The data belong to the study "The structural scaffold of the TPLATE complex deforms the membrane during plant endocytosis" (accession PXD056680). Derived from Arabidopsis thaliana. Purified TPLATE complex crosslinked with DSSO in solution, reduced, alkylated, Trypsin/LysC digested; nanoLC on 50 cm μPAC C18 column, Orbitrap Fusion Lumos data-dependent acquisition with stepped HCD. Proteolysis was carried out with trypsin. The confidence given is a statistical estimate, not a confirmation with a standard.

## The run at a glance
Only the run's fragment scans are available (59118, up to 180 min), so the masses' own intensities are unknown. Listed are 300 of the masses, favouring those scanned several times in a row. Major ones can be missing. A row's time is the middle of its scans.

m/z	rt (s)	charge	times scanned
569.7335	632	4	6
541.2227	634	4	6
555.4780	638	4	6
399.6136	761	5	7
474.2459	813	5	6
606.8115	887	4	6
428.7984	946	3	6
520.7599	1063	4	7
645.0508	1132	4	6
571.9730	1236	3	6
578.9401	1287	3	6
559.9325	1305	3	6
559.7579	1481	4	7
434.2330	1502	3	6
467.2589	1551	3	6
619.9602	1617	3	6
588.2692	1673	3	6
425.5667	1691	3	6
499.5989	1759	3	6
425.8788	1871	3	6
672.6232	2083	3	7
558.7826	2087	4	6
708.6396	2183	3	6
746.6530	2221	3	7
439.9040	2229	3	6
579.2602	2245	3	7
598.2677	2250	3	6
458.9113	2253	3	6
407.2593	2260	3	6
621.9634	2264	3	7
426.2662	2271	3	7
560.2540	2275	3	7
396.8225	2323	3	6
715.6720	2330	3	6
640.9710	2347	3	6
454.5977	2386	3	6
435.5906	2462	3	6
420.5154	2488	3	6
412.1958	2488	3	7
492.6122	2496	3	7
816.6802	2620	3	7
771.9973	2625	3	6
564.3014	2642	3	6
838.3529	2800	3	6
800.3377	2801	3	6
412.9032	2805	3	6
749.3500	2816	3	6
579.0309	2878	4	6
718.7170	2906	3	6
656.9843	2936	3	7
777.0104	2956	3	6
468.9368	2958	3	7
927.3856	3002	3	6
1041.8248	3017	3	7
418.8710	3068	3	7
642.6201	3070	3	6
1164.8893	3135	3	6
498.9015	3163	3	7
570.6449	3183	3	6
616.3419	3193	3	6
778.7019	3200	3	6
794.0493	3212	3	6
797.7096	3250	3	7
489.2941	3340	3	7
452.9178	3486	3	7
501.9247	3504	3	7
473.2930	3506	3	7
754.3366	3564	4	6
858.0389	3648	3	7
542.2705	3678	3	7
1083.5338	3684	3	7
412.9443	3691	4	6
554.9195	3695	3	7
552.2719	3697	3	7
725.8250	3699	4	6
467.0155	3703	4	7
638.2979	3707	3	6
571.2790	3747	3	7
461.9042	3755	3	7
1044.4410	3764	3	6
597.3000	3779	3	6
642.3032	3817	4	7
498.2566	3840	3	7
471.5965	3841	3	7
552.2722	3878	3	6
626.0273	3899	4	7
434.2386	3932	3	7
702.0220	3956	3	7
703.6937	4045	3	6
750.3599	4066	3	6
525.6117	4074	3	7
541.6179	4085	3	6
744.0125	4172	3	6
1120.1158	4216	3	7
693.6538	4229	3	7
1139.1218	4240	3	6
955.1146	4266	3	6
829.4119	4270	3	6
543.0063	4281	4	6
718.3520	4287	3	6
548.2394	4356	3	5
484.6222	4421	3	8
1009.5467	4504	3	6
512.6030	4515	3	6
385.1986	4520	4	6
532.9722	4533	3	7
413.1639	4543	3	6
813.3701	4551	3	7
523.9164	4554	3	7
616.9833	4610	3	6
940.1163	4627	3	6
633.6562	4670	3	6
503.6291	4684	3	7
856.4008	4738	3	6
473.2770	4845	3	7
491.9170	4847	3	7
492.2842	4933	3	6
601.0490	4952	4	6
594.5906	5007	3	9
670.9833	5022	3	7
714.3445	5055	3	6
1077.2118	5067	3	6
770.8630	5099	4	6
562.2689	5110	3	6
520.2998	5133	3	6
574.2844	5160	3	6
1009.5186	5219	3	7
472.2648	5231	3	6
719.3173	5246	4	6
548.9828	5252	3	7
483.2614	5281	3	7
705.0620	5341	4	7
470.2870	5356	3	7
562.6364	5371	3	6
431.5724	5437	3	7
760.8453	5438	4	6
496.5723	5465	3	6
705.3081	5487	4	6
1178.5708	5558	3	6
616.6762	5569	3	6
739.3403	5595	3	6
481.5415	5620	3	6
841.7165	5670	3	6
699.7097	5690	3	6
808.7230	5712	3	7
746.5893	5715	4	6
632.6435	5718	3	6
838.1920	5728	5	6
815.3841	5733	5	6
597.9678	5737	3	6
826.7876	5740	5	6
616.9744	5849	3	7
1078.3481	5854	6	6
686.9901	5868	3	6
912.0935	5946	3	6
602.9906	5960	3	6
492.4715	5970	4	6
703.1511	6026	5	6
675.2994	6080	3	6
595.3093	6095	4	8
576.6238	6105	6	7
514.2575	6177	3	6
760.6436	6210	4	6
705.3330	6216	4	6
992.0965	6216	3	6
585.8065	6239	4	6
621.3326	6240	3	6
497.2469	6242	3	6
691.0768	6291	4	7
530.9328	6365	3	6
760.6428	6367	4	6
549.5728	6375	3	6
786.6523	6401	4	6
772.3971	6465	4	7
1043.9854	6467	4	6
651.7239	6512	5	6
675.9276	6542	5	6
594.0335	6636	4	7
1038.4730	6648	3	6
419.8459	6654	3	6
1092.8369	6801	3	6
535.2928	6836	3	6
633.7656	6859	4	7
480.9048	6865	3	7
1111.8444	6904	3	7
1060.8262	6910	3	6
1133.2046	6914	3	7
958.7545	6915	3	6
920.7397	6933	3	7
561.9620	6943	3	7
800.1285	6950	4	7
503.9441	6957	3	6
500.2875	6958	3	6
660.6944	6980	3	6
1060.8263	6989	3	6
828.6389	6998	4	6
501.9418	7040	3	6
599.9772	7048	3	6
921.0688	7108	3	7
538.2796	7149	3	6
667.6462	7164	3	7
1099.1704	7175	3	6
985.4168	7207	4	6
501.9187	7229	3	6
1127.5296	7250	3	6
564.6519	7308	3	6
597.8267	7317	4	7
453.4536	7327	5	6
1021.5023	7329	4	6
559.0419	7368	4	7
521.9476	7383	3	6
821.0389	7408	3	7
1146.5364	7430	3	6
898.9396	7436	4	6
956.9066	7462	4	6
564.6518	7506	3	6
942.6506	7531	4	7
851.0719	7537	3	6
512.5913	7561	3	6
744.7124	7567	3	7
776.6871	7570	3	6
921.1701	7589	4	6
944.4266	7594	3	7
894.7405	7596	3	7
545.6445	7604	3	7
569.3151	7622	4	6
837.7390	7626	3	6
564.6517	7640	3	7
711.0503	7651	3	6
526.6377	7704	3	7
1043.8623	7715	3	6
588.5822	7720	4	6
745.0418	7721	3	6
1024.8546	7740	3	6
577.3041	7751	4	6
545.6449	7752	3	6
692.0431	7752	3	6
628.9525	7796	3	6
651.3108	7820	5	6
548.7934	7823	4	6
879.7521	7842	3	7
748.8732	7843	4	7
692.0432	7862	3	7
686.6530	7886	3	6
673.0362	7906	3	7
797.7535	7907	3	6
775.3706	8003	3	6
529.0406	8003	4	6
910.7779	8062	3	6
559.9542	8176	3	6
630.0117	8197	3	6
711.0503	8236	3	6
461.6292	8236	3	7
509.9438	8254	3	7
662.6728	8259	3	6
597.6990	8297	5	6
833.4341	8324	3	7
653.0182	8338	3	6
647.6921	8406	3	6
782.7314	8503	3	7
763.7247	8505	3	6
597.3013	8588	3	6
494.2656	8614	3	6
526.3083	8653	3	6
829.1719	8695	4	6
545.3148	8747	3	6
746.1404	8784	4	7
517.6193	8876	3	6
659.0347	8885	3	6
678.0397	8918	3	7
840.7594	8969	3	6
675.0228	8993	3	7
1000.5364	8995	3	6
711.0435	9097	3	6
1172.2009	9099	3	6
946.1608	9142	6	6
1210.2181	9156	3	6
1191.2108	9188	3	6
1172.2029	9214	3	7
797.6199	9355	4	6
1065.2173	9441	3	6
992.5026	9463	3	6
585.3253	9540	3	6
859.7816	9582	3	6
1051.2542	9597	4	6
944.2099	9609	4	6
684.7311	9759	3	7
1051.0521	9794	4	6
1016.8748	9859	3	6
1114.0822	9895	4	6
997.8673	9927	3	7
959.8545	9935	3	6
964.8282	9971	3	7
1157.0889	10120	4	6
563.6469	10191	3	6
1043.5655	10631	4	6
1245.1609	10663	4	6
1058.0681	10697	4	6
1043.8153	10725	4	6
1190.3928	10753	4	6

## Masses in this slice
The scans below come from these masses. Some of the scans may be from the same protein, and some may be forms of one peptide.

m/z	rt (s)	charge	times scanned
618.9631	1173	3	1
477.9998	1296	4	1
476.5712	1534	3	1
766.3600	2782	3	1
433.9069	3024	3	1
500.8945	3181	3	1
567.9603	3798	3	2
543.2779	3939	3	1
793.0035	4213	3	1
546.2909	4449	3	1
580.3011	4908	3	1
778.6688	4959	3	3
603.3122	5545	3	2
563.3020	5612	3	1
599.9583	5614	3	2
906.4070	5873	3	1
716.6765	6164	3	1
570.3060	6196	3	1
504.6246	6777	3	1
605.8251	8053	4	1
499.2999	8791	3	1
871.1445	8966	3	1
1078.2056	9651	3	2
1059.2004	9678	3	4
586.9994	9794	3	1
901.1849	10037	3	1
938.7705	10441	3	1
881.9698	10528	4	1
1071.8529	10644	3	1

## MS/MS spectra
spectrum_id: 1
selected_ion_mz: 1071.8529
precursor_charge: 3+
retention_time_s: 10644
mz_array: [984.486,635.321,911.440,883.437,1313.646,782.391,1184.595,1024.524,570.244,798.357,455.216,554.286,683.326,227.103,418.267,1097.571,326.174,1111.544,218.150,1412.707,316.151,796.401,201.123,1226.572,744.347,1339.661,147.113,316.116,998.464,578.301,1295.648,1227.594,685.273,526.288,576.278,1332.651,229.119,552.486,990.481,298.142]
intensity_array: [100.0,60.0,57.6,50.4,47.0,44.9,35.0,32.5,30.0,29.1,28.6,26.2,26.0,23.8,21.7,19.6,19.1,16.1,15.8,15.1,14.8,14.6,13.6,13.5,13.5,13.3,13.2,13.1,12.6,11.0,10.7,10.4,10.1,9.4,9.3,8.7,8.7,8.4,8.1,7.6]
Assigned peaks: 147.113 y1 +K | 218.150 y2 +A | 418.267 y4 +SL | 578.301 y5 +C(cam) | 635.321 y6 +G | 782.391 y7 +F | 883.437 y8 +T | 984.486 y9 +T | 1097.571 y10 +I | 1184.595 y11 +S | 1313.646 y12 +E | 1412.707 y13 +V | 229.119 b2 +LD | 326.174 b3 +P | 455.216 b4 +E | 554.286 b5 +V | 683.326 b6 +E | 798.357 b7 +D | 911.440 b8 +I | 1024.524 b9 +L | 1339.661 b12 +SDI | 201.123 a2 | 526.288 a5 | 227.103 int. PE | 298.142 int. LSD-H2O | 316.116 int. AED | 316.151 int. LSD | 570.244 int. PEVED
Best hit: LDPEVEDILSDIAEDFVESITTFGC(cam)SLAK 99%
From: Transcription initiation factor TFIID subunit 12 (TAF12, Q9SR71)

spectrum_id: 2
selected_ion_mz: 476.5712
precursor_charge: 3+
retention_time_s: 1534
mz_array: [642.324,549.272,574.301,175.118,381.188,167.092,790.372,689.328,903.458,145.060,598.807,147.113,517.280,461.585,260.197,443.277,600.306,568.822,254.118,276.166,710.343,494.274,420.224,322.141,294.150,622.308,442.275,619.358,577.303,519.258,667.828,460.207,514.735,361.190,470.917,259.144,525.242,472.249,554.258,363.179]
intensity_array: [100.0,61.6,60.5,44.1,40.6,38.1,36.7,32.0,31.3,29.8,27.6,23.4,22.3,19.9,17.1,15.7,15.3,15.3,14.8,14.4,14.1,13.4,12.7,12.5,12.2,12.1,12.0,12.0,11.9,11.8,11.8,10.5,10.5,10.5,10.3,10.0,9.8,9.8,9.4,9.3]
Assigned peaks: 147.113 y1 +K | 260.197 y2 +L | 420.224 y3 +C(cam) | 517.280 y4 +P | 259.144 y4²⁺ | 574.301 y5 +G | 689.328 y6 +D | 790.372 y7 +T | 903.458 y8 +I | 549.272 y9²⁺ +H(cam) | 598.807 y10²⁺ +V | 642.324 y11²⁺ +S | 145.060 b2 +GS | 525.242 b5 +SVH(cam) | 254.118 b5-H2O²⁺ | 363.179 int. SVH(cam)-H2O | 381.188 int. SVH(cam) | 494.274 int. SVH(cam)I
Best hit: GSSVH(cam)ITDGPC(cam)LK 90%
From: Putative pectate lyase 11 (At3g27400, Q9LTZ0)

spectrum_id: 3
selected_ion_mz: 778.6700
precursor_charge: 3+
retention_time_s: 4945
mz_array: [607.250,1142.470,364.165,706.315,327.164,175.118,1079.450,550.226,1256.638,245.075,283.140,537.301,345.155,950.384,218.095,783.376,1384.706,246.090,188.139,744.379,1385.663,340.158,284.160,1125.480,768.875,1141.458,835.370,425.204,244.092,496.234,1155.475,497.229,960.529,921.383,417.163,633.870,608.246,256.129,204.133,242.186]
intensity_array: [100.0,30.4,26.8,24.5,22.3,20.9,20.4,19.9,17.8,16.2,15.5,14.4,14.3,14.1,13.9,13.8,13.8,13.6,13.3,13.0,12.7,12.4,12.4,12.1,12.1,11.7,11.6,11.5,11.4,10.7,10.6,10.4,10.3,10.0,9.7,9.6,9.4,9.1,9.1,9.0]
Assigned peaks: 204.133 y2 +GK | 364.165 y3 +C(cam) | 550.226 y5 +GE | 607.250 y6 +G | 706.315 y7 +V | 950.384 y9 +DE | 246.090 b2 +NM | 345.155 b3 +V | 783.376 b8 | 1142.470 b11 +DDE | 218.095 a2 | 244.092 int. GGE | 245.075 int. DE | 283.140 int. PGQ | 340.158 int. GPGQ | 497.229 int. PGQVD
Best hit: NMVGPGQVDDELEDEVGGEC(cam)GK 99%
From: DNA-damage-repair/toleration protein 111 (DRT111, P42698)

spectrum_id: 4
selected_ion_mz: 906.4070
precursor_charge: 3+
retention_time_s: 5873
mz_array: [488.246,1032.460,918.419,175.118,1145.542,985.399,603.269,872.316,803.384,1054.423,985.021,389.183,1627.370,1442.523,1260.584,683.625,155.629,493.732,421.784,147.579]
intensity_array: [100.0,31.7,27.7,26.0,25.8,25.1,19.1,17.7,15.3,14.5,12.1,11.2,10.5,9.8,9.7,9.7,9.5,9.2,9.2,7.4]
Assigned peaks: 175.118 y1 +R | 488.246 y4 +PTD | 603.269 y5 +D | 803.384 y7 +SL | 918.419 y8 +D | 1032.460 y9 +N | 1145.542 y10 +I | 872.316 b8 | 985.399 b9 +L | 1054.423 b10-H2O
Best hit: NGHGDFEDLSENGSIINDSLDPTDR 90%
From: Guanine nucleotide exchange factor SPIKE 1 (SPK1, Q8SAB7)

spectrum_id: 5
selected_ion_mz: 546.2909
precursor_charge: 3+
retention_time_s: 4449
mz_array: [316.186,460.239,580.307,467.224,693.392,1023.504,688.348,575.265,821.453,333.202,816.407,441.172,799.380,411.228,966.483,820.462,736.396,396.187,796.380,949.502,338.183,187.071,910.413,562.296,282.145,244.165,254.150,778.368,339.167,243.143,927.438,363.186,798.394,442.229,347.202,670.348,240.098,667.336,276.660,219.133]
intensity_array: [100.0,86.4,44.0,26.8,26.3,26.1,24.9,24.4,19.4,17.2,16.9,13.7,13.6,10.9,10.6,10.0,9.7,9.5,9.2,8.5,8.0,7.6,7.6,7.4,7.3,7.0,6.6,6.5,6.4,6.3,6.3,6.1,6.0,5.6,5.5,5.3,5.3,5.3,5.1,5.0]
Assigned peaks: 363.186 y3 +SEK | 460.239 y4 +P | 575.265 y5 +D | 688.348 y6 +I | 816.407 y7 +Q | 338.183 b3 +SIH | 467.224 b4 +E | 580.307 b5 +L | 693.392 b6 +L | 347.202 b6²⁺ | 821.453 b7 +Q | 411.228 b7²⁺ | 949.502 b8 +Q | 442.229 y4-H2O | 798.394 y7-H2O | 799.380 y7-NH3 | 927.438 y8-NH3 | 562.296 b5-H2O
Best hit: SIHELLQQIDPSEK 99%
From: Transcription initiation factor TFIID subunit 12 (TAF12, Q9SR71)

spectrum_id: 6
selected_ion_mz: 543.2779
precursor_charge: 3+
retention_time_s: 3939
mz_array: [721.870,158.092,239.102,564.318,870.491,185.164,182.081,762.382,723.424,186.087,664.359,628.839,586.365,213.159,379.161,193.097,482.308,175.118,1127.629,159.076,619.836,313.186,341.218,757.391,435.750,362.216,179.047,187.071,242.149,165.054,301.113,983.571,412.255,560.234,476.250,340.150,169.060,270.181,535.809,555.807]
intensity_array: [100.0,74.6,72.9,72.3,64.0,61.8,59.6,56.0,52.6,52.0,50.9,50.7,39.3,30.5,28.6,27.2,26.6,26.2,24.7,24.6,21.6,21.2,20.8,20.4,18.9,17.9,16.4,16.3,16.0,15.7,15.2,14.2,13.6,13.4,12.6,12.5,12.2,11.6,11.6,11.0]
Assigned peaks: 175.118 y1 +R | 586.365 y5 | 723.424 y6 +H | 362.216 y6²⁺ | 870.491 y7 +F | 435.750 y7²⁺ | 983.571 y8 +I | 535.809 y9²⁺ +S | 1127.629 y10 +G | 564.318 y10²⁺ | 628.839 y11²⁺ +E | 664.359 y12²⁺ +A | 721.870 y13²⁺ +D | 757.391 y14²⁺ +A | 186.087 b2 +NA | 301.113 b3 +D | 555.807 y10-NH3²⁺ | 619.836 y11-H2O²⁺ | 169.060 b2-NH3 | 158.092 a2 | 159.076 int. AD-CO | 187.071 int. AD | 412.255 int. NAIL
Best hit: NADAEGSIFHNAILR 99%
From: FH protein interacting protein FIP2 (FIP2, Q9SE95)

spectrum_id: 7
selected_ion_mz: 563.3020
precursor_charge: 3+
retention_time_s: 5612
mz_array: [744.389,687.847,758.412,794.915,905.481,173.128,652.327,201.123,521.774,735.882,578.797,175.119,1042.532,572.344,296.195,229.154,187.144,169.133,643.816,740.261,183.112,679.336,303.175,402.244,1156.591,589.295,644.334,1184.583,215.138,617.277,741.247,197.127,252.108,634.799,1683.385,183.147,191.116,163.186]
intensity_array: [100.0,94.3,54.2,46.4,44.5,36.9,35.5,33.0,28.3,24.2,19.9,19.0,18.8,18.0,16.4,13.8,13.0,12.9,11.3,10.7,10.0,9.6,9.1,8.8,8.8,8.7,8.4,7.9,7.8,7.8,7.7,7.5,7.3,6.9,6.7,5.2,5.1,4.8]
Assigned peaks: 175.119 y1 +R | 303.175 y2 +Q | 402.244 y3 +V | 572.344 y5 +GL | 758.412 y7 +GE | 905.481 y8 +F | 1042.532 y9 +H | 521.774 y9²⁺ | 1156.591 y10 +N | 578.797 y10²⁺ | 652.327 y11²⁺ +F | 687.847 y12²⁺ +A | 744.389 y13²⁺ +I | 794.915 y14²⁺ +T | 201.123 b2 +VT | 643.816 y11-NH3²⁺ | 679.336 y12-NH3²⁺ | 735.882 y13-NH3²⁺ | 183.112 b2-H2O | 296.195 b3-H2O | 173.128 a2 | 187.144 int. TI-CO | 197.127 int. TI-H2O | 215.138 int. TI | 252.108 int. NH
Best hit: VTIAFNHFGEGLVQR 99%
From: Putative pectate lyase 11 (At3g27400, Q9LTZ0) (or a close relative)

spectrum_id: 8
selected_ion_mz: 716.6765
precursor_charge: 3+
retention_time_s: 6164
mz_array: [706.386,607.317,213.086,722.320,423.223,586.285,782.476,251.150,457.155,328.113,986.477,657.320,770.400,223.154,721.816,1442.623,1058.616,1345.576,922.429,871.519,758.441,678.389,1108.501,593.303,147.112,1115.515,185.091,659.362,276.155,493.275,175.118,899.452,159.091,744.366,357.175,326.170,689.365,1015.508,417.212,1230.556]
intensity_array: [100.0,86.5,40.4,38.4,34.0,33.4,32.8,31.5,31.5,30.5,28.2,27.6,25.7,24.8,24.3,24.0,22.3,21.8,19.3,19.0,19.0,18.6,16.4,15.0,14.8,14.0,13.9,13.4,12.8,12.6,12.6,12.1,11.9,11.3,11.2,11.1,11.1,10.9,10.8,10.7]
Assigned peaks: 147.112 y1 +K | 276.155 y2 +E | 423.223 y3 +F | 586.285 y4 +Y | 657.320 y5 +A | 770.400 y6 +L | 899.452 y7 +E | 986.477 y8 +S | 1115.515 y9 +E | 1230.556 y10 +D | 1345.576 y11 +D | 1442.623 y12 +P | 721.816 y12²⁺ | 251.150 b2 +HI | 493.275 b4 +LE | 607.317 b5 +N | 706.386 b6 +V | 689.365 b6-NH3 | 223.154 a2 | 678.389 a6 | 185.091 int. PD-CO | 213.086 int. PD | 328.113 int. PDD | 357.175 int. LEN | 457.155 int. PDDE | 722.320 y12²⁺ M+1
Best hit: HILENVPDDESELAYFEK 99%
From: Syndetin (At2g27900, A0A178VVF6)

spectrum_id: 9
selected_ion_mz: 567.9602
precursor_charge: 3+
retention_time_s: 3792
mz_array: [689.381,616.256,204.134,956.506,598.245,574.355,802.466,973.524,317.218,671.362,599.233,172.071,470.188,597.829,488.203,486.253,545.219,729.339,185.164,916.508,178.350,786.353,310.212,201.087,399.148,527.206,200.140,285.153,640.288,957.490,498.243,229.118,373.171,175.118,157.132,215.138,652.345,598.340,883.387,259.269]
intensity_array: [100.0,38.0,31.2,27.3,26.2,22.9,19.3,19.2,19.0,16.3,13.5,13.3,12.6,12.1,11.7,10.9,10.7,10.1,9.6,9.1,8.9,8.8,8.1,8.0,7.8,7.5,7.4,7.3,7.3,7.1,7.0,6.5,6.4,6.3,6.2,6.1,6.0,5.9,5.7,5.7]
Assigned peaks: 204.134 y2 +GK | 317.218 y3 +I | 574.355 y6 +GTV | 689.381 y7 +N(deam) | 802.466 y8 +L | 916.508 y9 +N | 973.524 y10 +G | 545.219 b5 | 616.256 b6 +A | 729.339 b7 +I | 786.353 b8 +G | 956.506 y10-NH3 | 399.148 b4-NH3 | 527.206 b5-H2O | 598.245 b6-H2O | 599.233 b6-NH3 | 172.071 int. GN | 201.087 int. AE | 229.118 int. LN(deam) | 285.153 int. IGN | 373.171 int. N(deam)GTV
Best hit: QSAEEAIGNLN(deam)GTVIGK 99%
From: Polyadenylate-binding protein RBP47A (RBP47A, F4I3B3)

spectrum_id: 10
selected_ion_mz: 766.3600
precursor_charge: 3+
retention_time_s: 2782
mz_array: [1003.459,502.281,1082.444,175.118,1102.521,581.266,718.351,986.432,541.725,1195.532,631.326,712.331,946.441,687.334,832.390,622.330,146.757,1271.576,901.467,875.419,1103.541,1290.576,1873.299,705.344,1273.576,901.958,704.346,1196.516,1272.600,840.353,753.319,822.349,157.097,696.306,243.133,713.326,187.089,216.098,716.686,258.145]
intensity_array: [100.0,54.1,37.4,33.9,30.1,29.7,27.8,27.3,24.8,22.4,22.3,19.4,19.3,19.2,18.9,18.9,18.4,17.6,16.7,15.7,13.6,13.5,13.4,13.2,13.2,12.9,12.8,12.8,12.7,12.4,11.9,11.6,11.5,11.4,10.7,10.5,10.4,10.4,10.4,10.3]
Assigned peaks: 175.118 y1 +R | 502.281 y4 +PVM | 631.326 y5 +E | 718.351 y6 +S | 832.390 y7 +N | 946.441 y8 +N | 1003.459 y9 +G | 1102.521 y10 +V | 581.266 b6 | 696.306 b7 +N(deam) | 753.319 b8 +G | 840.353 b9 +S | 1082.444 b12 +ANG | 541.725 b12²⁺ | 1195.532 b13 +L | 243.133 y4-NH3²⁺ | 986.432 y9-NH3 | 822.349 b9-H2O | 157.097 int. VG | 216.098 int. GSA
Best hit: DGSHLAN(deam)GSANGLVGNNSEPVMR 95%
From: Transcriptional corepressor LEUNIG (LUG, Q9FUY2)

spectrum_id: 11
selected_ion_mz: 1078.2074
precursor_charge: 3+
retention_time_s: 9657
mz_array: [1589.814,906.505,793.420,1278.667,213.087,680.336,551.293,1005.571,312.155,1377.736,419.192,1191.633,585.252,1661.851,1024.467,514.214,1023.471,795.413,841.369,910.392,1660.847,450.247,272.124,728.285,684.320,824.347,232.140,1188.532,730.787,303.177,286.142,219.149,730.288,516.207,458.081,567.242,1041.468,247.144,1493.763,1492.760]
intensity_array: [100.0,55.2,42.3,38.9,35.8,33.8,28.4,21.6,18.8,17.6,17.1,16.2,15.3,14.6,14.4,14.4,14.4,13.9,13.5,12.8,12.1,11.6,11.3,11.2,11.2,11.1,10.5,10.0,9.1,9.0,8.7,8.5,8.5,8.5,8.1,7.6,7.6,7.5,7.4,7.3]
Assigned peaks: 232.140 y2 +GR | 303.177 y3 +A | 450.247 y4 +F | 551.293 y5 +T | 680.336 y6 +E | 793.420 y7 +L | 906.505 y8 +L | 1005.571 y9 +V | 1191.633 y11 +DA | 1278.667 y12 +S | 1377.736 y13 +V | 1492.760 y14 +D | 1589.814 y15 +P | 795.413 y15²⁺ | 1660.847 y16 +A | 516.207 b5 | 728.285 b7 +PD | 841.369 b8 +L | 824.347 b8-NH3 | 910.392 b9-H2O | 1023.471 b10-H2O | 1024.467 b10-NH3 | 213.087 int. PD | 219.149 int. FV-CO | 247.144 int. FV | 272.124 int. VGD | 286.142 int. GDL | 312.155 int. PDV | 419.192 int. FVGD | 514.214 int. PDVSD | 585.252 int. PDVSDA | 1493.763 y14 M+1 | 1661.851 y16 M+1
Best hit: (cam)-ASENGPDLSIFVGDLAPDVSDAVLLETFAGR 35% / ASE(cam)NGPDLSIFVGDLAPDVSDAVLLETFAGR 25% / none of these 40%
Same sequence; the site is what is uncertain.
From: Polyadenylate-binding protein RBP47A (RBP47A, F4I3B3), if the peptide is right

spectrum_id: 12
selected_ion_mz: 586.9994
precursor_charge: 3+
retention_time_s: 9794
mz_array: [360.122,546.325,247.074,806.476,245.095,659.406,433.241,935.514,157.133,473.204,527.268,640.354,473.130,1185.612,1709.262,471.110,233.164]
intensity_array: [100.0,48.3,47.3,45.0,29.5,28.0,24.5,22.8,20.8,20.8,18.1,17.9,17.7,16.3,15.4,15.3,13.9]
Assigned peaks: 433.241 y4 | 546.325 y5 +L | 659.406 y6 +L | 806.476 y7 +F | 935.514 y8 +E | 157.133 a2 | 527.268 int. PMVAAG
Best hit: LAPMVAAGLEFLLNATK 90%
From: Importin N-terminal domain-containing protein (AXX17_At3g08530, A0A178VBV4)

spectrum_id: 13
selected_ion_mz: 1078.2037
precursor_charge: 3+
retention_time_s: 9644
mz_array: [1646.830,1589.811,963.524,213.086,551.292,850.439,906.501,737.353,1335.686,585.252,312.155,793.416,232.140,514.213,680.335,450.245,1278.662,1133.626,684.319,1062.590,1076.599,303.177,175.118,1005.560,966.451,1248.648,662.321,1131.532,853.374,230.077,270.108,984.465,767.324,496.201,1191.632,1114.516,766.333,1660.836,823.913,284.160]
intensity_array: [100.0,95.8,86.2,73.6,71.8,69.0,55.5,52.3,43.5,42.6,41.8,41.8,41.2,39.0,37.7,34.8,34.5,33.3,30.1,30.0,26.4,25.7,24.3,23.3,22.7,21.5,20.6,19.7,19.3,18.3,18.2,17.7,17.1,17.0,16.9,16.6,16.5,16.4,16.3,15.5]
Assigned peaks: 175.118 y1 +R | 232.140 y2 +G | 303.177 y3 +A | 450.245 y4 +F | 551.292 y5 +T | 680.335 y6 +E | 793.416 y7 +L | 906.501 y8 +L | 1005.560 y9 +V | 1076.599 y10 +A | 1248.648 y11 +D(cam) | 1335.686 y12 +S | 1646.830 y15 +PDV | 823.913 y15²⁺ | 984.465 b10 | 1131.532 b11 +F | 662.321 y6-H2O | 850.439 y16-H2O²⁺ | 270.108 b3-H2O | 766.333 b8-H2O | 767.324 b8-NH3 | 853.374 b9-H2O | 966.451 b10-H2O | 213.086 int. PD | 312.155 int. PDV
Best hit: ASENGPDLSIFVGDLAPDVSD(cam)AVLLETFAGR 35% / ASENGPDLSIFVGDLAPDVSDAVLLE(cam)TFAGR 15% / ASENGPDLSIFVGDLAPD(cam)VSDAVLLETFAGR 10% / none of these 40%
Same sequence; the site is what is uncertain.
From: Polyadenylate-binding protein RBP47A (RBP47A, F4I3B3), if the peptide is right

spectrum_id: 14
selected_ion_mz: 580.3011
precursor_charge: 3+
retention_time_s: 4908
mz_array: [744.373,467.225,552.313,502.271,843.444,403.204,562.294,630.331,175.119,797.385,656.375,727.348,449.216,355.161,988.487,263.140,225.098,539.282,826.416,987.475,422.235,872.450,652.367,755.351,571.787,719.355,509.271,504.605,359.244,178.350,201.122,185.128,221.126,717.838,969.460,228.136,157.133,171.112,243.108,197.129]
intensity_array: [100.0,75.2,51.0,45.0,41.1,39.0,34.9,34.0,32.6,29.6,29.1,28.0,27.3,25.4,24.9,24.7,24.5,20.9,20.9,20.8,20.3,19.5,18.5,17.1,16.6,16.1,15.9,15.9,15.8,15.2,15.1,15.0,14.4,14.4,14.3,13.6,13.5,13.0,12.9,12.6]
Assigned peaks: 175.119 y1 +R | 403.204 y3 +NN | 502.271 y4 +V | 630.331 y5 +Q | 744.373 y6 +N | 843.444 y7 +V | 797.385 b7 | 727.348 y6-NH3 | 826.416 y7-NH3
Best hit: YSQFSLAVVNQVNNR 99%
From: Ubiquitin C-terminal hydrolase 13 (UBP13, Q84WU2)

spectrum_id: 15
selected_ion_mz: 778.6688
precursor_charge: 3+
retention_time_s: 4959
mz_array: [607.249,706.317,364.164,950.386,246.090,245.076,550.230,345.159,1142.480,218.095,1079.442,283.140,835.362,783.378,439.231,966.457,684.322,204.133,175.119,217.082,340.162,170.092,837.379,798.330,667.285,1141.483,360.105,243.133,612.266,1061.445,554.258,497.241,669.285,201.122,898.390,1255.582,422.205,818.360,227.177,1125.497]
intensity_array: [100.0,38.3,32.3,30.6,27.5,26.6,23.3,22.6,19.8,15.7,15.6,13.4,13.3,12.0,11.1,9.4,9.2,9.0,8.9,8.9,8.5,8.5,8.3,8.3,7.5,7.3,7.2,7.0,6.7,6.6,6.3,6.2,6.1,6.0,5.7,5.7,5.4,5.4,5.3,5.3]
Same precursor as scan 3 and at about the same time. Recurring here: scan 3's b8, b11, y2, y3, y5, y6, y7 and y9.
Assigned peaks: 204.133 y2 +GK | 364.164 y3 +C(cam) | 550.230 y5 +GE | 607.249 y6 +G | 706.317 y7 +V | 835.362 y8 +E | 950.386 y9 +D | 1079.442 y10 +E | 246.090 b2 +NM | 345.159 b3 +V | 684.322 b7 | 783.378 b8 +V | 1142.480 b11 +DDE | 667.285 b7-NH3 | 218.095 a2 | 217.082 int. DE-CO | 243.133 int. EL | 245.076 int. DE | 283.140 int. PGQ | 340.162 int. GPGQ | 360.105 int. DDE
Best hit: NMVGPGQVDDELEDEVGGEC(cam)GK 99%
From: DNA-damage-repair/toleration protein 111 (DRT111, P42698)

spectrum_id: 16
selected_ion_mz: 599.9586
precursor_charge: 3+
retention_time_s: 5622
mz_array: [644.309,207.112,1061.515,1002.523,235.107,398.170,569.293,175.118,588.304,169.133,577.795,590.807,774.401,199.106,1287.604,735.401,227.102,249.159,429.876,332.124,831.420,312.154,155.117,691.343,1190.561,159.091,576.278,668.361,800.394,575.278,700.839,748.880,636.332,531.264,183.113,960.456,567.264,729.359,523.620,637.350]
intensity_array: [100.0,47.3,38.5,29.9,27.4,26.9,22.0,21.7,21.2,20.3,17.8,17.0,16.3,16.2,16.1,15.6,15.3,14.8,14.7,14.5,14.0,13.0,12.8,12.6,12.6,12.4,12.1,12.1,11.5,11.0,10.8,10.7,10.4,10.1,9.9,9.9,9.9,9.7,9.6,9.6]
Assigned peaks: 175.118 y1 +R | 569.293 y4 +HWA | 668.361 y5 +V | 831.420 y6 +Y | 1061.515 y8 +TE | 531.264 y8²⁺ | 1190.561 y9 +E | 1287.604 y10 +P | 644.309 y10²⁺ | 576.278 y13³⁺ +YYL | 235.107 b2 +AY | 398.170 b3 +Y | 207.112 a2 | 199.106 int. PE-CO | 227.102 int. PE | 159.091 imm(W)
Best hit: AYYLPETEYVHWAR 99%
From: Syndetin (At2g27900, A0A178VVF6)

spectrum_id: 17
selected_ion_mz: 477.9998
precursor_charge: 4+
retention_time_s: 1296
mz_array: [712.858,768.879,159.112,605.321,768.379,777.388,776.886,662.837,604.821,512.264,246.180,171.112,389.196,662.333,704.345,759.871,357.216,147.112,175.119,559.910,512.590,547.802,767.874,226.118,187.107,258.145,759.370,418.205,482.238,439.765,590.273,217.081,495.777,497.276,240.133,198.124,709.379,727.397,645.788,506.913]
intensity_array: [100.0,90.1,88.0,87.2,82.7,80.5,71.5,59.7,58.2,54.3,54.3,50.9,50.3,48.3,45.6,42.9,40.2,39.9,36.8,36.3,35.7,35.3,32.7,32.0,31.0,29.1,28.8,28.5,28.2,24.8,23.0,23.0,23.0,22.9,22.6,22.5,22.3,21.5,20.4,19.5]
Assigned peaks: 147.112 y1 +K | 246.180 y2 +V | 439.765 y7²⁺ | 497.276 y8²⁺ +D | 547.802 y9²⁺ +T | 604.821 y10²⁺ +N | 662.333 y11²⁺ +D | 712.858 y12²⁺ +T | 776.886 y13²⁺ +Q | 171.112 b2 +LG | 258.145 b3 +S | 357.216 b4 +V | 767.874 b14²⁺ | 704.345 y12-NH3²⁺ | 768.379 y13-NH3²⁺ | 240.133 b3-H2O | 759.370 b14-NH3²⁺ | 159.112 int. SV-CO | 187.107 int. SV | 217.081 int. TD | 662.837 y11²⁺ M+1 | 759.871 b14-NH3²⁺ M+1 | 768.879 y13-NH3²⁺ M+1 | 777.388 y13²⁺ M+1
Best hit: LGSVQTDNTDRPIHEVK 99%
From: Peptidyl-prolyl cis-trans isomerase CYP18-2 (CYP18-2, Q9SIH1)

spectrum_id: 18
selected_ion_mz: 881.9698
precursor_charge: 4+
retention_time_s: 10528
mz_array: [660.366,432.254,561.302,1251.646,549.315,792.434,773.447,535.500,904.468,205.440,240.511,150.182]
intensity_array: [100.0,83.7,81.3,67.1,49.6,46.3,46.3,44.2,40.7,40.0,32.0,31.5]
Assigned peaks: 432.254 y4 | 561.302 y5 +E | 660.366 y6 +V | 773.447 y7 +L | 1251.646 y11 | 549.315 b6 | 792.434 b15²⁺
Best hit: LAHGGIPQEVQNLLLEYGVEIFAEMLVEGLSR 60% / none of these 40%
From: Syndetin (At2g27900, A0A178VVF6), if the peptide is right

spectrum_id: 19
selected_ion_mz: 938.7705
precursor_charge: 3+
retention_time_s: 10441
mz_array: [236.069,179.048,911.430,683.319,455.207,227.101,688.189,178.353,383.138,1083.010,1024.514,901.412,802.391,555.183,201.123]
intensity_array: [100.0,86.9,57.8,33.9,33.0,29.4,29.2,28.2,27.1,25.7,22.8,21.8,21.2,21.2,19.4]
Compared with scan 1, this peptide measures about 399.25 Da lighter. Shared peaks include scan 1's b4, b6, b8 and b9. Shifted by that mass: scan 1's y5 to 179.048 (y1 here), y6 to 236.069 (y2 here), y7 to 383.138 (y3 here).
Assigned peaks: 179.048 y1 +C(cam) | 236.069 y2 +G | 383.138 y3 +F | 455.207 b4 | 683.319 b6 +VE | 911.430 b8 +DI | 1024.514 b9 +L | 201.123 a2 | 227.101 int. PE
Best hit: LDPEVEDILSDIAEDFVESITTFGC(cam) 90%
From: Transcription initiation factor TFIID subunit 12 (TAF12, Q9SR71)

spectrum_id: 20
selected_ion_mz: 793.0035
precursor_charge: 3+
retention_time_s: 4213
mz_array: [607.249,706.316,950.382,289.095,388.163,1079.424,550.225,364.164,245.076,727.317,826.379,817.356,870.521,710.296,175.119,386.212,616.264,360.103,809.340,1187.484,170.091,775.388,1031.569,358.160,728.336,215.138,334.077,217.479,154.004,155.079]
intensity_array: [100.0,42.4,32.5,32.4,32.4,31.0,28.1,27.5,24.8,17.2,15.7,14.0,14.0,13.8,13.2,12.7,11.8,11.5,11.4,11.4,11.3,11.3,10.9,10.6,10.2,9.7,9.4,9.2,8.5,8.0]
Assigned peaks: 364.164 y3 +C(cam)GK | 550.225 y5 +GE | 607.249 y6 +G | 706.316 y7 +V | 950.382 y9 +DE | 1079.424 y10 +E | 289.095 b2 +(carb)-NM | 388.163 b3 +V | 727.317 b7 | 826.379 b8 +V | 817.356 y8-H2O | 710.296 b7-NH3 | 245.076 int. DE | 358.160 int. DEL | 360.103 int. DDE
Best hit: (carb)-NMVGPGQVDDELEDEVGGEC(cam)GK 40% / none of these 60%
From: DNA-damage-repair/toleration protein 111 (DRT111, P42698), if the peptide is right

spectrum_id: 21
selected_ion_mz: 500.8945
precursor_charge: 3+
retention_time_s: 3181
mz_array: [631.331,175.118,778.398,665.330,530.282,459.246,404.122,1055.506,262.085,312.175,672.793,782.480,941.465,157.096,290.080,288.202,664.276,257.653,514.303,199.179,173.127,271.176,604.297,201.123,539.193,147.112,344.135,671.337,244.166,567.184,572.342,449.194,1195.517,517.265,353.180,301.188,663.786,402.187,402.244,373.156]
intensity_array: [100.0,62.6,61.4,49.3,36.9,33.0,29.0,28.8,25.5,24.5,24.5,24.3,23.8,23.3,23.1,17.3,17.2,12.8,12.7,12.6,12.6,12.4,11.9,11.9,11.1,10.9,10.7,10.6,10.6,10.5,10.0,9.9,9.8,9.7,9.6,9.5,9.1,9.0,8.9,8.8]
Assigned peaks: 175.118 y1 +R | 312.175 y2 +H | 459.246 y3 +F | 530.282 y4 +A | 631.331 y5 +T | 778.398 y6 +F | 941.465 y7 +Y | 1055.506 y8 +N | 672.793 y10²⁺ +C(cam)E | 157.096 b2 +GV | 663.786 b11²⁺ | 664.276 y10-NH3²⁺ | 262.085 int. C(cam)E-CO | 290.080 int. C(cam)E | 404.122 int. C(cam)EN | 567.184 int. C(cam)ENY
Best hit: GVC(cam)ENYFTAFHR 99%
From: Syndetin (At2g27900, A0A178VVF6)

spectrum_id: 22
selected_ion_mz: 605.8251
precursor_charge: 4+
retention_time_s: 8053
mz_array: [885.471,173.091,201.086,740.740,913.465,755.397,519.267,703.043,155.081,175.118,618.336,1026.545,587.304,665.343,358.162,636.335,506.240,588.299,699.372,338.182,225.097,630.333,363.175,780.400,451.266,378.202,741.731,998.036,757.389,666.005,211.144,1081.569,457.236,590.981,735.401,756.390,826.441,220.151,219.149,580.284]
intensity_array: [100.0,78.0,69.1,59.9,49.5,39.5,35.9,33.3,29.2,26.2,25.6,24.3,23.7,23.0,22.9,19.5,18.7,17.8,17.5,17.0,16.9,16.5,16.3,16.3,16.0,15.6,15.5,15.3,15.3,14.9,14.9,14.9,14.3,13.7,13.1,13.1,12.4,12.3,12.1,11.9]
Assigned peaks: 175.118 y1 +R | 519.267 y4 +AC(cam)L | 618.336 y5 +V | 755.397 y6 +H | 378.202 y6²⁺ | 826.441 y7 +A | 913.465 y8 +S | 457.236 y8²⁺ | 1026.545 y9 +L | 780.400 y13²⁺ | 885.471 y15²⁺ +PL | 636.335 y16³⁺ +H | 665.343 y17³⁺ +S | 703.043 y18³⁺ +L | 740.740 y19³⁺ +I | 201.086 b2 +AE | 173.091 a2 | 211.144 int. PL | 225.097 int. SH | 338.182 int. LSH | 451.266 int. ILSH
Best hit: AEILSHPLYEQLLSAHVAC(cam)LR 99%
From: Homeobox protein knotted-1-like 3 (KNAT3, P48000) (or a close relative)

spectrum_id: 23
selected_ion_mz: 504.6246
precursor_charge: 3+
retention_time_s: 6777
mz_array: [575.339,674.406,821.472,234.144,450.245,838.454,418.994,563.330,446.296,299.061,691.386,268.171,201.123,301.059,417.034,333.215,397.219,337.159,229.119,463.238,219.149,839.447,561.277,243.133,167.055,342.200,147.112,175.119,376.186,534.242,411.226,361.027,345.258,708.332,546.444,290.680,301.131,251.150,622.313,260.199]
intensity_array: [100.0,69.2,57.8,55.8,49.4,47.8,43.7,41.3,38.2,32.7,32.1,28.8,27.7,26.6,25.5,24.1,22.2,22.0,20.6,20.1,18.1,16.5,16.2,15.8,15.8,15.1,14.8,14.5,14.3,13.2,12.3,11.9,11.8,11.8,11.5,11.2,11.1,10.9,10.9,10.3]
Assigned peaks: 147.112 y1 +K | 234.144 y2 +S | 333.215 y3 +V | 446.296 y4 +L | 575.339 y5 +E | 674.406 y6 +V | 821.472 y7 +F | 337.159 b3 +AQH | 450.245 b4 +L | 563.330 b5 +L | 691.386 b6 +Q | 838.454 b7 +F | 201.123 int. VE-CO | 229.119 int. VE | 243.133 int. EL | 251.150 int. HL | 342.200 int. VEL | 376.186 int. FVE
Best hit: AQHLLQFVELVSK 99%
From: Importin N-terminal domain-containing protein (AXX17_At3g08530, A0A178VBV4)

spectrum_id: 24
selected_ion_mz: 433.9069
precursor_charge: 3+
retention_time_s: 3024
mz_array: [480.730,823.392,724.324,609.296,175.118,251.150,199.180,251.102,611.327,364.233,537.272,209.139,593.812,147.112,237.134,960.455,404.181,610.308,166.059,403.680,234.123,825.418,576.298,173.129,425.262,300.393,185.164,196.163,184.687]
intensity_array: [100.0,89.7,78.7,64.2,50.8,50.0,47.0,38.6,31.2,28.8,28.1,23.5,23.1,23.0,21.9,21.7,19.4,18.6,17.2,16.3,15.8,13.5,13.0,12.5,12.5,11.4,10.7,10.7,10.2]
Assigned peaks: 175.118 y1 +R | 609.296 y5 | 724.324 y6 +N(deam) | 823.392 y7 +V | 960.455 y8 +H | 480.730 y8²⁺ | 537.272 y9²⁺ +L | 593.812 y10²⁺ +L | 403.680 y7-NH3²⁺ | 199.180 a2 | 209.139 int. HV-CO | 237.134 int. HV | 251.150 int. LH | 364.233 int. LLH
Best hit: ILLHVN(deam)GYVDR 98%
From: Syndetin (At2g27900, A0A178VVF6)

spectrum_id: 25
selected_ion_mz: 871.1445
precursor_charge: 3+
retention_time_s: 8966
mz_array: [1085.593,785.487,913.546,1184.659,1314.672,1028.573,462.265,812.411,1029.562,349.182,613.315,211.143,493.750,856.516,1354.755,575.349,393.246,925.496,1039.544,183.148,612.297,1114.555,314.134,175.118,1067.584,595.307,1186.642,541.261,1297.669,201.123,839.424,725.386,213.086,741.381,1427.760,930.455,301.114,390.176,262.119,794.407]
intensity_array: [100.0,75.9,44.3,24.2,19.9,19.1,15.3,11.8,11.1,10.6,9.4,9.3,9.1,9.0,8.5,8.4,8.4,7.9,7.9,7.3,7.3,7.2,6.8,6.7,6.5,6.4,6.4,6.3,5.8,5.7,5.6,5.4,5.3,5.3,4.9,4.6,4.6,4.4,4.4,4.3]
Assigned peaks: 175.118 y1 +R | 349.182 y3 +SS | 462.265 y4 +I | 575.349 y5 +I | 785.487 y7 +PL | 393.246 y7²⁺ | 856.516 y8 +A | 913.546 y9 +G | 1028.573 y10 +D | 1085.593 y11 +G | 1184.659 y12 +V | 1354.755 y14 +GL | 201.123 b2 +LS | 613.315 b6 | 741.381 b7 +Q | 812.411 b8 +A | 925.496 b9 +I | 1039.544 b10 +N | 1314.672 b13 +FAG | 1427.760 b14 +L | 1067.584 y11-H2O | 595.307 b6-H2O | 794.407 b8-H2O | 183.148 int. PL-CO | 211.143 int. PL | 213.086 int. PD | 262.119 int. NF | 301.114 int. GDGA | 314.134 int. PDT | 390.176 int. NFAG | 541.261 int. PDTVQ | 612.297 int. PDTVQA
Best hit: LSPDTVQAINFAGLVGDGAPLIISSR 99%
From: Syndetin (At2g27900, A0A178VVF6)

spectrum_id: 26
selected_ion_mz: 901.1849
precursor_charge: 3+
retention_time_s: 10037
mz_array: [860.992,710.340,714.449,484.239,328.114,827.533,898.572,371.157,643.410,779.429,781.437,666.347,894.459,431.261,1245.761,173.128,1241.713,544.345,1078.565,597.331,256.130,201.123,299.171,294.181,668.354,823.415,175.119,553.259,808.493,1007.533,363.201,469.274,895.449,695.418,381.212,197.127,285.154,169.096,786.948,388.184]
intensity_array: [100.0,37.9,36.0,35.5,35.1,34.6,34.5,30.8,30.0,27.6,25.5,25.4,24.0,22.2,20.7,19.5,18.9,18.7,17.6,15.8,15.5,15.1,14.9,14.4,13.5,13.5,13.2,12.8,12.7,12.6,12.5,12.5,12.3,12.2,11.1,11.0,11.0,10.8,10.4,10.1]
Assigned peaks: 431.261 y4 | 544.345 y5 +I | 643.410 y6 +V | 714.449 y7 +A | 827.533 y8 +L | 898.572 y9 +A | 1241.713 y12 +DDL | 860.992 y17²⁺ | 201.123 b2 +SL | 553.259 b6-H2O | 666.347 b7-H2O | 779.429 b8-H2O | 173.128 a2 | 169.096 int. PA | 197.127 int. PV | 256.130 int. PAS | 285.154 int. NAV | 294.181 int. PPV | 299.171 int. INA | 371.157 int. PASD | 381.212 int. PPVS | 484.239 int. PASDL
Best hit: SLPASDLILAPPVSVDDLALAVINAVK 90%
From: NAD(P)-binding domain-containing protein (C24_LOCUS3180, A0A5S9WKU3)

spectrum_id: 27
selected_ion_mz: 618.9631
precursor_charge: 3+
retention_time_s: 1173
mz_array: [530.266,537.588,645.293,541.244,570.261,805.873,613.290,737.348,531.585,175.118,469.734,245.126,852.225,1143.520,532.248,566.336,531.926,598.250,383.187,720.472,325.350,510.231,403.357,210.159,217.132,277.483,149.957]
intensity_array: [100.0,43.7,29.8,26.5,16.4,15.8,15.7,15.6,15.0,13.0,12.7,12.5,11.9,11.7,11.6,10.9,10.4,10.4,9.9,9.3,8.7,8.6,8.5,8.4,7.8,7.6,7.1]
Assigned peaks: 175.118 y1 +R | 530.266 y5 | 645.293 y6 +D | 1143.520 y11 | 737.348 y14²⁺ +SDK | 805.873 y15²⁺ +H | 537.588 y15³⁺ | 245.126 b2 +FP | 217.132 a2 | 613.290 precursor-NH3³⁺
Best hit: FPHSDKPSNSIDPSGNR 90%
From: Syndetin (At2g27900, A0A178VVF6)

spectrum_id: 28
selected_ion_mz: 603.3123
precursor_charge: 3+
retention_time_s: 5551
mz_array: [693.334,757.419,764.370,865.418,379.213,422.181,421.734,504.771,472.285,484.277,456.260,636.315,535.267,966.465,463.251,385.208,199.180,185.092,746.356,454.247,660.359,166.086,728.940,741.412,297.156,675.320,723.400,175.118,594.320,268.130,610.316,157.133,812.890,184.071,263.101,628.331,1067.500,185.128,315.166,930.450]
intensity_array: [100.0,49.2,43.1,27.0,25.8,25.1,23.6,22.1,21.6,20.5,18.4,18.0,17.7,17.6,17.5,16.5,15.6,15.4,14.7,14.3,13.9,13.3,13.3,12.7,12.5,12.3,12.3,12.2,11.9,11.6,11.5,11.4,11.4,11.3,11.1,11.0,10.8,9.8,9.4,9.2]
Assigned peaks: 175.118 y1 +R | 422.181 y3 +SC(cam) | 535.267 y4 +L | 636.315 y5 +T | 693.334 y6 +G | 764.370 y7 +A | 865.418 y8 +T | 966.465 y9 +T | 185.092 b2 +PS | 385.208 b4 +SL | 484.277 b5 +V | 628.331 b7 +GS | 741.412 b8 +I | 675.320 y6-H2O | 746.356 y7-H2O | 610.316 b7-H2O | 723.400 b8-H2O
Best hit: PSSLVGSITTTAGTLSC(cam)R 99%
From: Putative pectate lyase 11 (At3g27400, Q9LTZ0)

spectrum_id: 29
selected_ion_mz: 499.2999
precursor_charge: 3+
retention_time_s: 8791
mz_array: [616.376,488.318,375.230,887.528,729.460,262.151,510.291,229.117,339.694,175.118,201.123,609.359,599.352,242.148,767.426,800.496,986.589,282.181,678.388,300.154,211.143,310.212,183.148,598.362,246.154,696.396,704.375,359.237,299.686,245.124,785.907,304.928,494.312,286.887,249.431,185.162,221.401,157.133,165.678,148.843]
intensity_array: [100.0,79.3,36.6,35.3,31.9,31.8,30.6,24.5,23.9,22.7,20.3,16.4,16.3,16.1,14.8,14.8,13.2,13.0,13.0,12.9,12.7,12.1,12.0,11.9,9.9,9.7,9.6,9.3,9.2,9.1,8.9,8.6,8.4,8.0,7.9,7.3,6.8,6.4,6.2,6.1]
Assigned peaks: 175.118 y1 +R | 262.151 y2 +S | 375.230 y3 +L | 488.318 y4 +L | 616.376 y5 +Q | 729.460 y6 +I | 800.496 y7 +A | 887.528 y8 +S | 986.589 y9 +V | 229.117 b2 +VE | 300.154 b3 +A | 510.291 b5 +PL | 609.359 b6 +V | 696.396 b7 +S | 767.426 b8 +A | 245.124 y2-NH3 | 598.362 y5-H2O | 599.352 y5-NH3 | 299.686 y5-H2O²⁺ | 201.123 a2 | 183.148 int. PL-CO | 211.143 int. PL | 242.148 int. IQ | 282.181 int. APL | 310.212 int. PLV
Best hit: VEAPLVSAIQLLSR 99%
From: Serine/threonine-protein kinase TIO (TIO, Q2QAV0)

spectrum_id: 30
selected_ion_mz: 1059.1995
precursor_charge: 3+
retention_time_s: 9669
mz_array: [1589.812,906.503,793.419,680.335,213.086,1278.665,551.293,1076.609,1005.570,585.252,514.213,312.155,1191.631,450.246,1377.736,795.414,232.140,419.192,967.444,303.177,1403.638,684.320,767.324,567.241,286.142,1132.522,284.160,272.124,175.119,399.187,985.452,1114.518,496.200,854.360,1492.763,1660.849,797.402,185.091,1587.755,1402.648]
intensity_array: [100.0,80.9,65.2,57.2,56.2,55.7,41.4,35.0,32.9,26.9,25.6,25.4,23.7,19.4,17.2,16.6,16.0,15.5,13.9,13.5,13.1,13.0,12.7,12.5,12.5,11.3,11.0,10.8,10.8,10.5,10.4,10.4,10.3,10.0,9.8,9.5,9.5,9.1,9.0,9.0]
Assigned peaks: 175.119 y1 +R | 232.140 y2 +G | 303.177 y3 +A | 450.246 y4 +F | 551.293 y5 +T | 680.335 y6 +E | 793.419 y7 +L | 906.503 y8 +L | 1005.570 y9 +V | 1076.609 y10 +A | 1191.631 y11 +D | 1278.665 y12 +S | 1377.736 y13 +V | 1492.763 y14 +D | 1589.812 y15 +P | 795.414 y15²⁺ | 1660.849 y16 +A | 1402.648 b14 | 767.324 b8-NH3 | 967.444 b10-NH3 | 185.091 int. PD-CO | 213.086 int. PD | 272.124 int. VGD | 286.142 int. GDL | 312.155 int. PDV | 399.187 int. PDVS | 419.192 int. FVGD | 514.213 int. PDVSD | 585.252 int. PDVSDA
Best hit: ASENGPDLSIFVGDLAPDVSDAVLLETFAGR 99%
From: Polyadenylate-binding protein RBP47A (RBP47A, F4I3B3)

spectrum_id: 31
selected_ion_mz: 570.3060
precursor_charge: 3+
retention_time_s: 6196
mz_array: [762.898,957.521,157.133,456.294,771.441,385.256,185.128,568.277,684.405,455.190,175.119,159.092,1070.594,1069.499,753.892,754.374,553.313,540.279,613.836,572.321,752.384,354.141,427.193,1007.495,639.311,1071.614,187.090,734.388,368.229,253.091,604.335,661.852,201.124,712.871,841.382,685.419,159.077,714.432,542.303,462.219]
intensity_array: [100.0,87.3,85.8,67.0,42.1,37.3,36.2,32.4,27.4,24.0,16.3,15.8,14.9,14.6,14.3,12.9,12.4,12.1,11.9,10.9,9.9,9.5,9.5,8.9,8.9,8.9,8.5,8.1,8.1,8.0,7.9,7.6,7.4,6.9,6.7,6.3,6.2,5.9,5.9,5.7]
Assigned peaks: 175.119 y1 +R | 385.256 y3 +PL | 456.294 y4 +A | 684.405 y6 +LD | 771.441 y7 +S | 957.521 y8 +W | 1070.594 y9 +I | 604.335 y10²⁺ +H | 661.852 y11²⁺ +D | 762.898 y13²⁺ +TT | 185.128 b2 +AL | 639.311 b6 | 368.229 y3-NH3 | 553.313 y5-H2O | 753.892 y13-H2O²⁺ | 754.374 y13-NH3²⁺ | 734.388 b7-H2O | 1007.495 b9-H2O | 157.133 a2 | 201.124 int. SL | 253.091 int. DH | 354.141 int. TDH | 455.190 int. TTDH | 159.092 imm(W)
Best hit: ALTTDHIWSLDAPLR 99%
From: AT3g19120/MVI11_3 (At3g19120, Q9LJL8)

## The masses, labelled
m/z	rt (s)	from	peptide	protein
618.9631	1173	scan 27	FPHSDKPSNSIDPSGNR	Syndetin (A0A178VVF6)
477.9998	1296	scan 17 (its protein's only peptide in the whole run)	LGSVQTDNTDRPIHEVK	CYP18-2 (rests on one peptide)
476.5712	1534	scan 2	GSSVH(cam)ITDGPC(cam)LK	At3g27400
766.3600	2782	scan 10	DGSHLAN(deam)GSANGLVGNNSEPVMR	LUG
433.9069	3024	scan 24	ILLHVN(deam)GYVDR	Syndetin (A0A178VVF6)
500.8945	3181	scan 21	GVC(cam)ENYFTAFHR	Syndetin (A0A178VVF6)
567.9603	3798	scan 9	QSAEEAIGNLN(deam)GTVIGK	RBP47A
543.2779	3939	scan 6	NADAEGSIFHNAILR	FIP2
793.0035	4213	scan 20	(carb)-NMVGPGQVDDELEDEVGGEC(cam)GK (only a guess)	DRT111, if the peptide is right
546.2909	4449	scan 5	SIHELLQQIDPSEK	TAF12
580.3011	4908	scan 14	YSQFSLAVVNQVNNR	UBP13
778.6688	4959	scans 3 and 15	NMVGPGQVDDELEDEVGGEC(cam)GK	DRT111
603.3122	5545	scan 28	PSSLVGSITTTAGTLSC(cam)R	At3g27400
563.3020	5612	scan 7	VTIAFNHFGEGLVQR	At3g27400 (or a close relative)
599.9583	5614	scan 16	AYYLPETEYVHWAR	Syndetin (A0A178VVF6)
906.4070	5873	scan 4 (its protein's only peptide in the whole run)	NGHGDFEDLSENGSIINDSLDPTDR	SPK1 (rests on one peptide)
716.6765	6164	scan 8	HILENVPDDESELAYFEK	Syndetin (A0A178VVF6)
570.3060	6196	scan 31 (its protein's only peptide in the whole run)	ALTTDHIWSLDAPLR	AT3g19120/MVI11_3 (Q9LJL8) (rests on one peptide)
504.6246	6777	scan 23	AQHLLQFVELVSK	Importin N-terminal domain-containing protein (A0A178VBV4)
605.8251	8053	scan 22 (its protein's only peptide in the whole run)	AEILSHPLYEQLLSAHVAC(cam)LR	KNAT3 (or a close relative) (rests on one peptide)
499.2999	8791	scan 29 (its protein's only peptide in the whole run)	VEAPLVSAIQLLSR	TIO (rests on one peptide)
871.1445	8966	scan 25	LSPDTVQAINFAGLVGDGAPLIISSR	Syndetin (A0A178VVF6)
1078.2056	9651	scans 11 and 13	(cam)-ASENGPDLSIFVGDLAPDVSDAVLLETFAGR (only a guess)	RBP47A, if the peptide is right
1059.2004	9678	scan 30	ASENGPDLSIFVGDLAPDVSDAVLLETFAGR	RBP47A
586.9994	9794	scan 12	LAPMVAAGLEFLLNATK	Importin N-terminal domain-containing protein (A0A178VBV4)
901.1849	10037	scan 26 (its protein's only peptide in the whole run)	SLPASDLILAPPVSVDDLALAVINAVK	NAD(P)-binding domain-containing protein (A0A5S9WKU3) (rests on one peptide)
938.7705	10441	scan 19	LDPEVEDILSDIAEDFVESITTFGC(cam)	TAF12
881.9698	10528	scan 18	LAHGGIPQEVQNLLLEYGVEIFAEMLVEGLSR (uncertain)	Syndetin (A0A178VVF6), if the peptide is right
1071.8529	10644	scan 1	LDPEVEDILSDIAEDFVESITTFGC(cam)SLAK	TAF12

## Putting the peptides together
- Scans 1, 5 and 19: 3 peptides of Transcription initiation factor TFIID subunit 12 (TAF12, Q9SR71). These scans cover residues 404-446 of its 539 residues.
- Scans 2, 7 and 28: 3 peptides of Putative pectate lyase 11 (At3g27400, Q9LTZ0). These scans cover residues 159-171, 276-290 and 390-407 of its 412 residues. 1 of the peptides could also come from a close relative.
- Scans 8, 16, 21, 24, 25 and 27: 6 peptides of Syndetin (At2g27900, A0A178VVF6). These scans cover residues 149-166, 583-594, 612-637, 645-661, 953-963 and 1071-1084 of its 1124 residues. Scan 18 may belong here too.
- Scans 9 and 30: 2 peptides of Polyadenylate-binding protein RBP47A (RBP47A, F4I3B3). These scans cover residues 206-236 and 373-389 of its 445 residues. Scans 11 and 13 may belong here too.
- Scans 12 and 23: 2 peptides of Importin N-terminal domain-containing protein (AXX17_At3g08530, A0A178VBV4). These scans cover residues 404-420 and 791-803 of its 873 residues.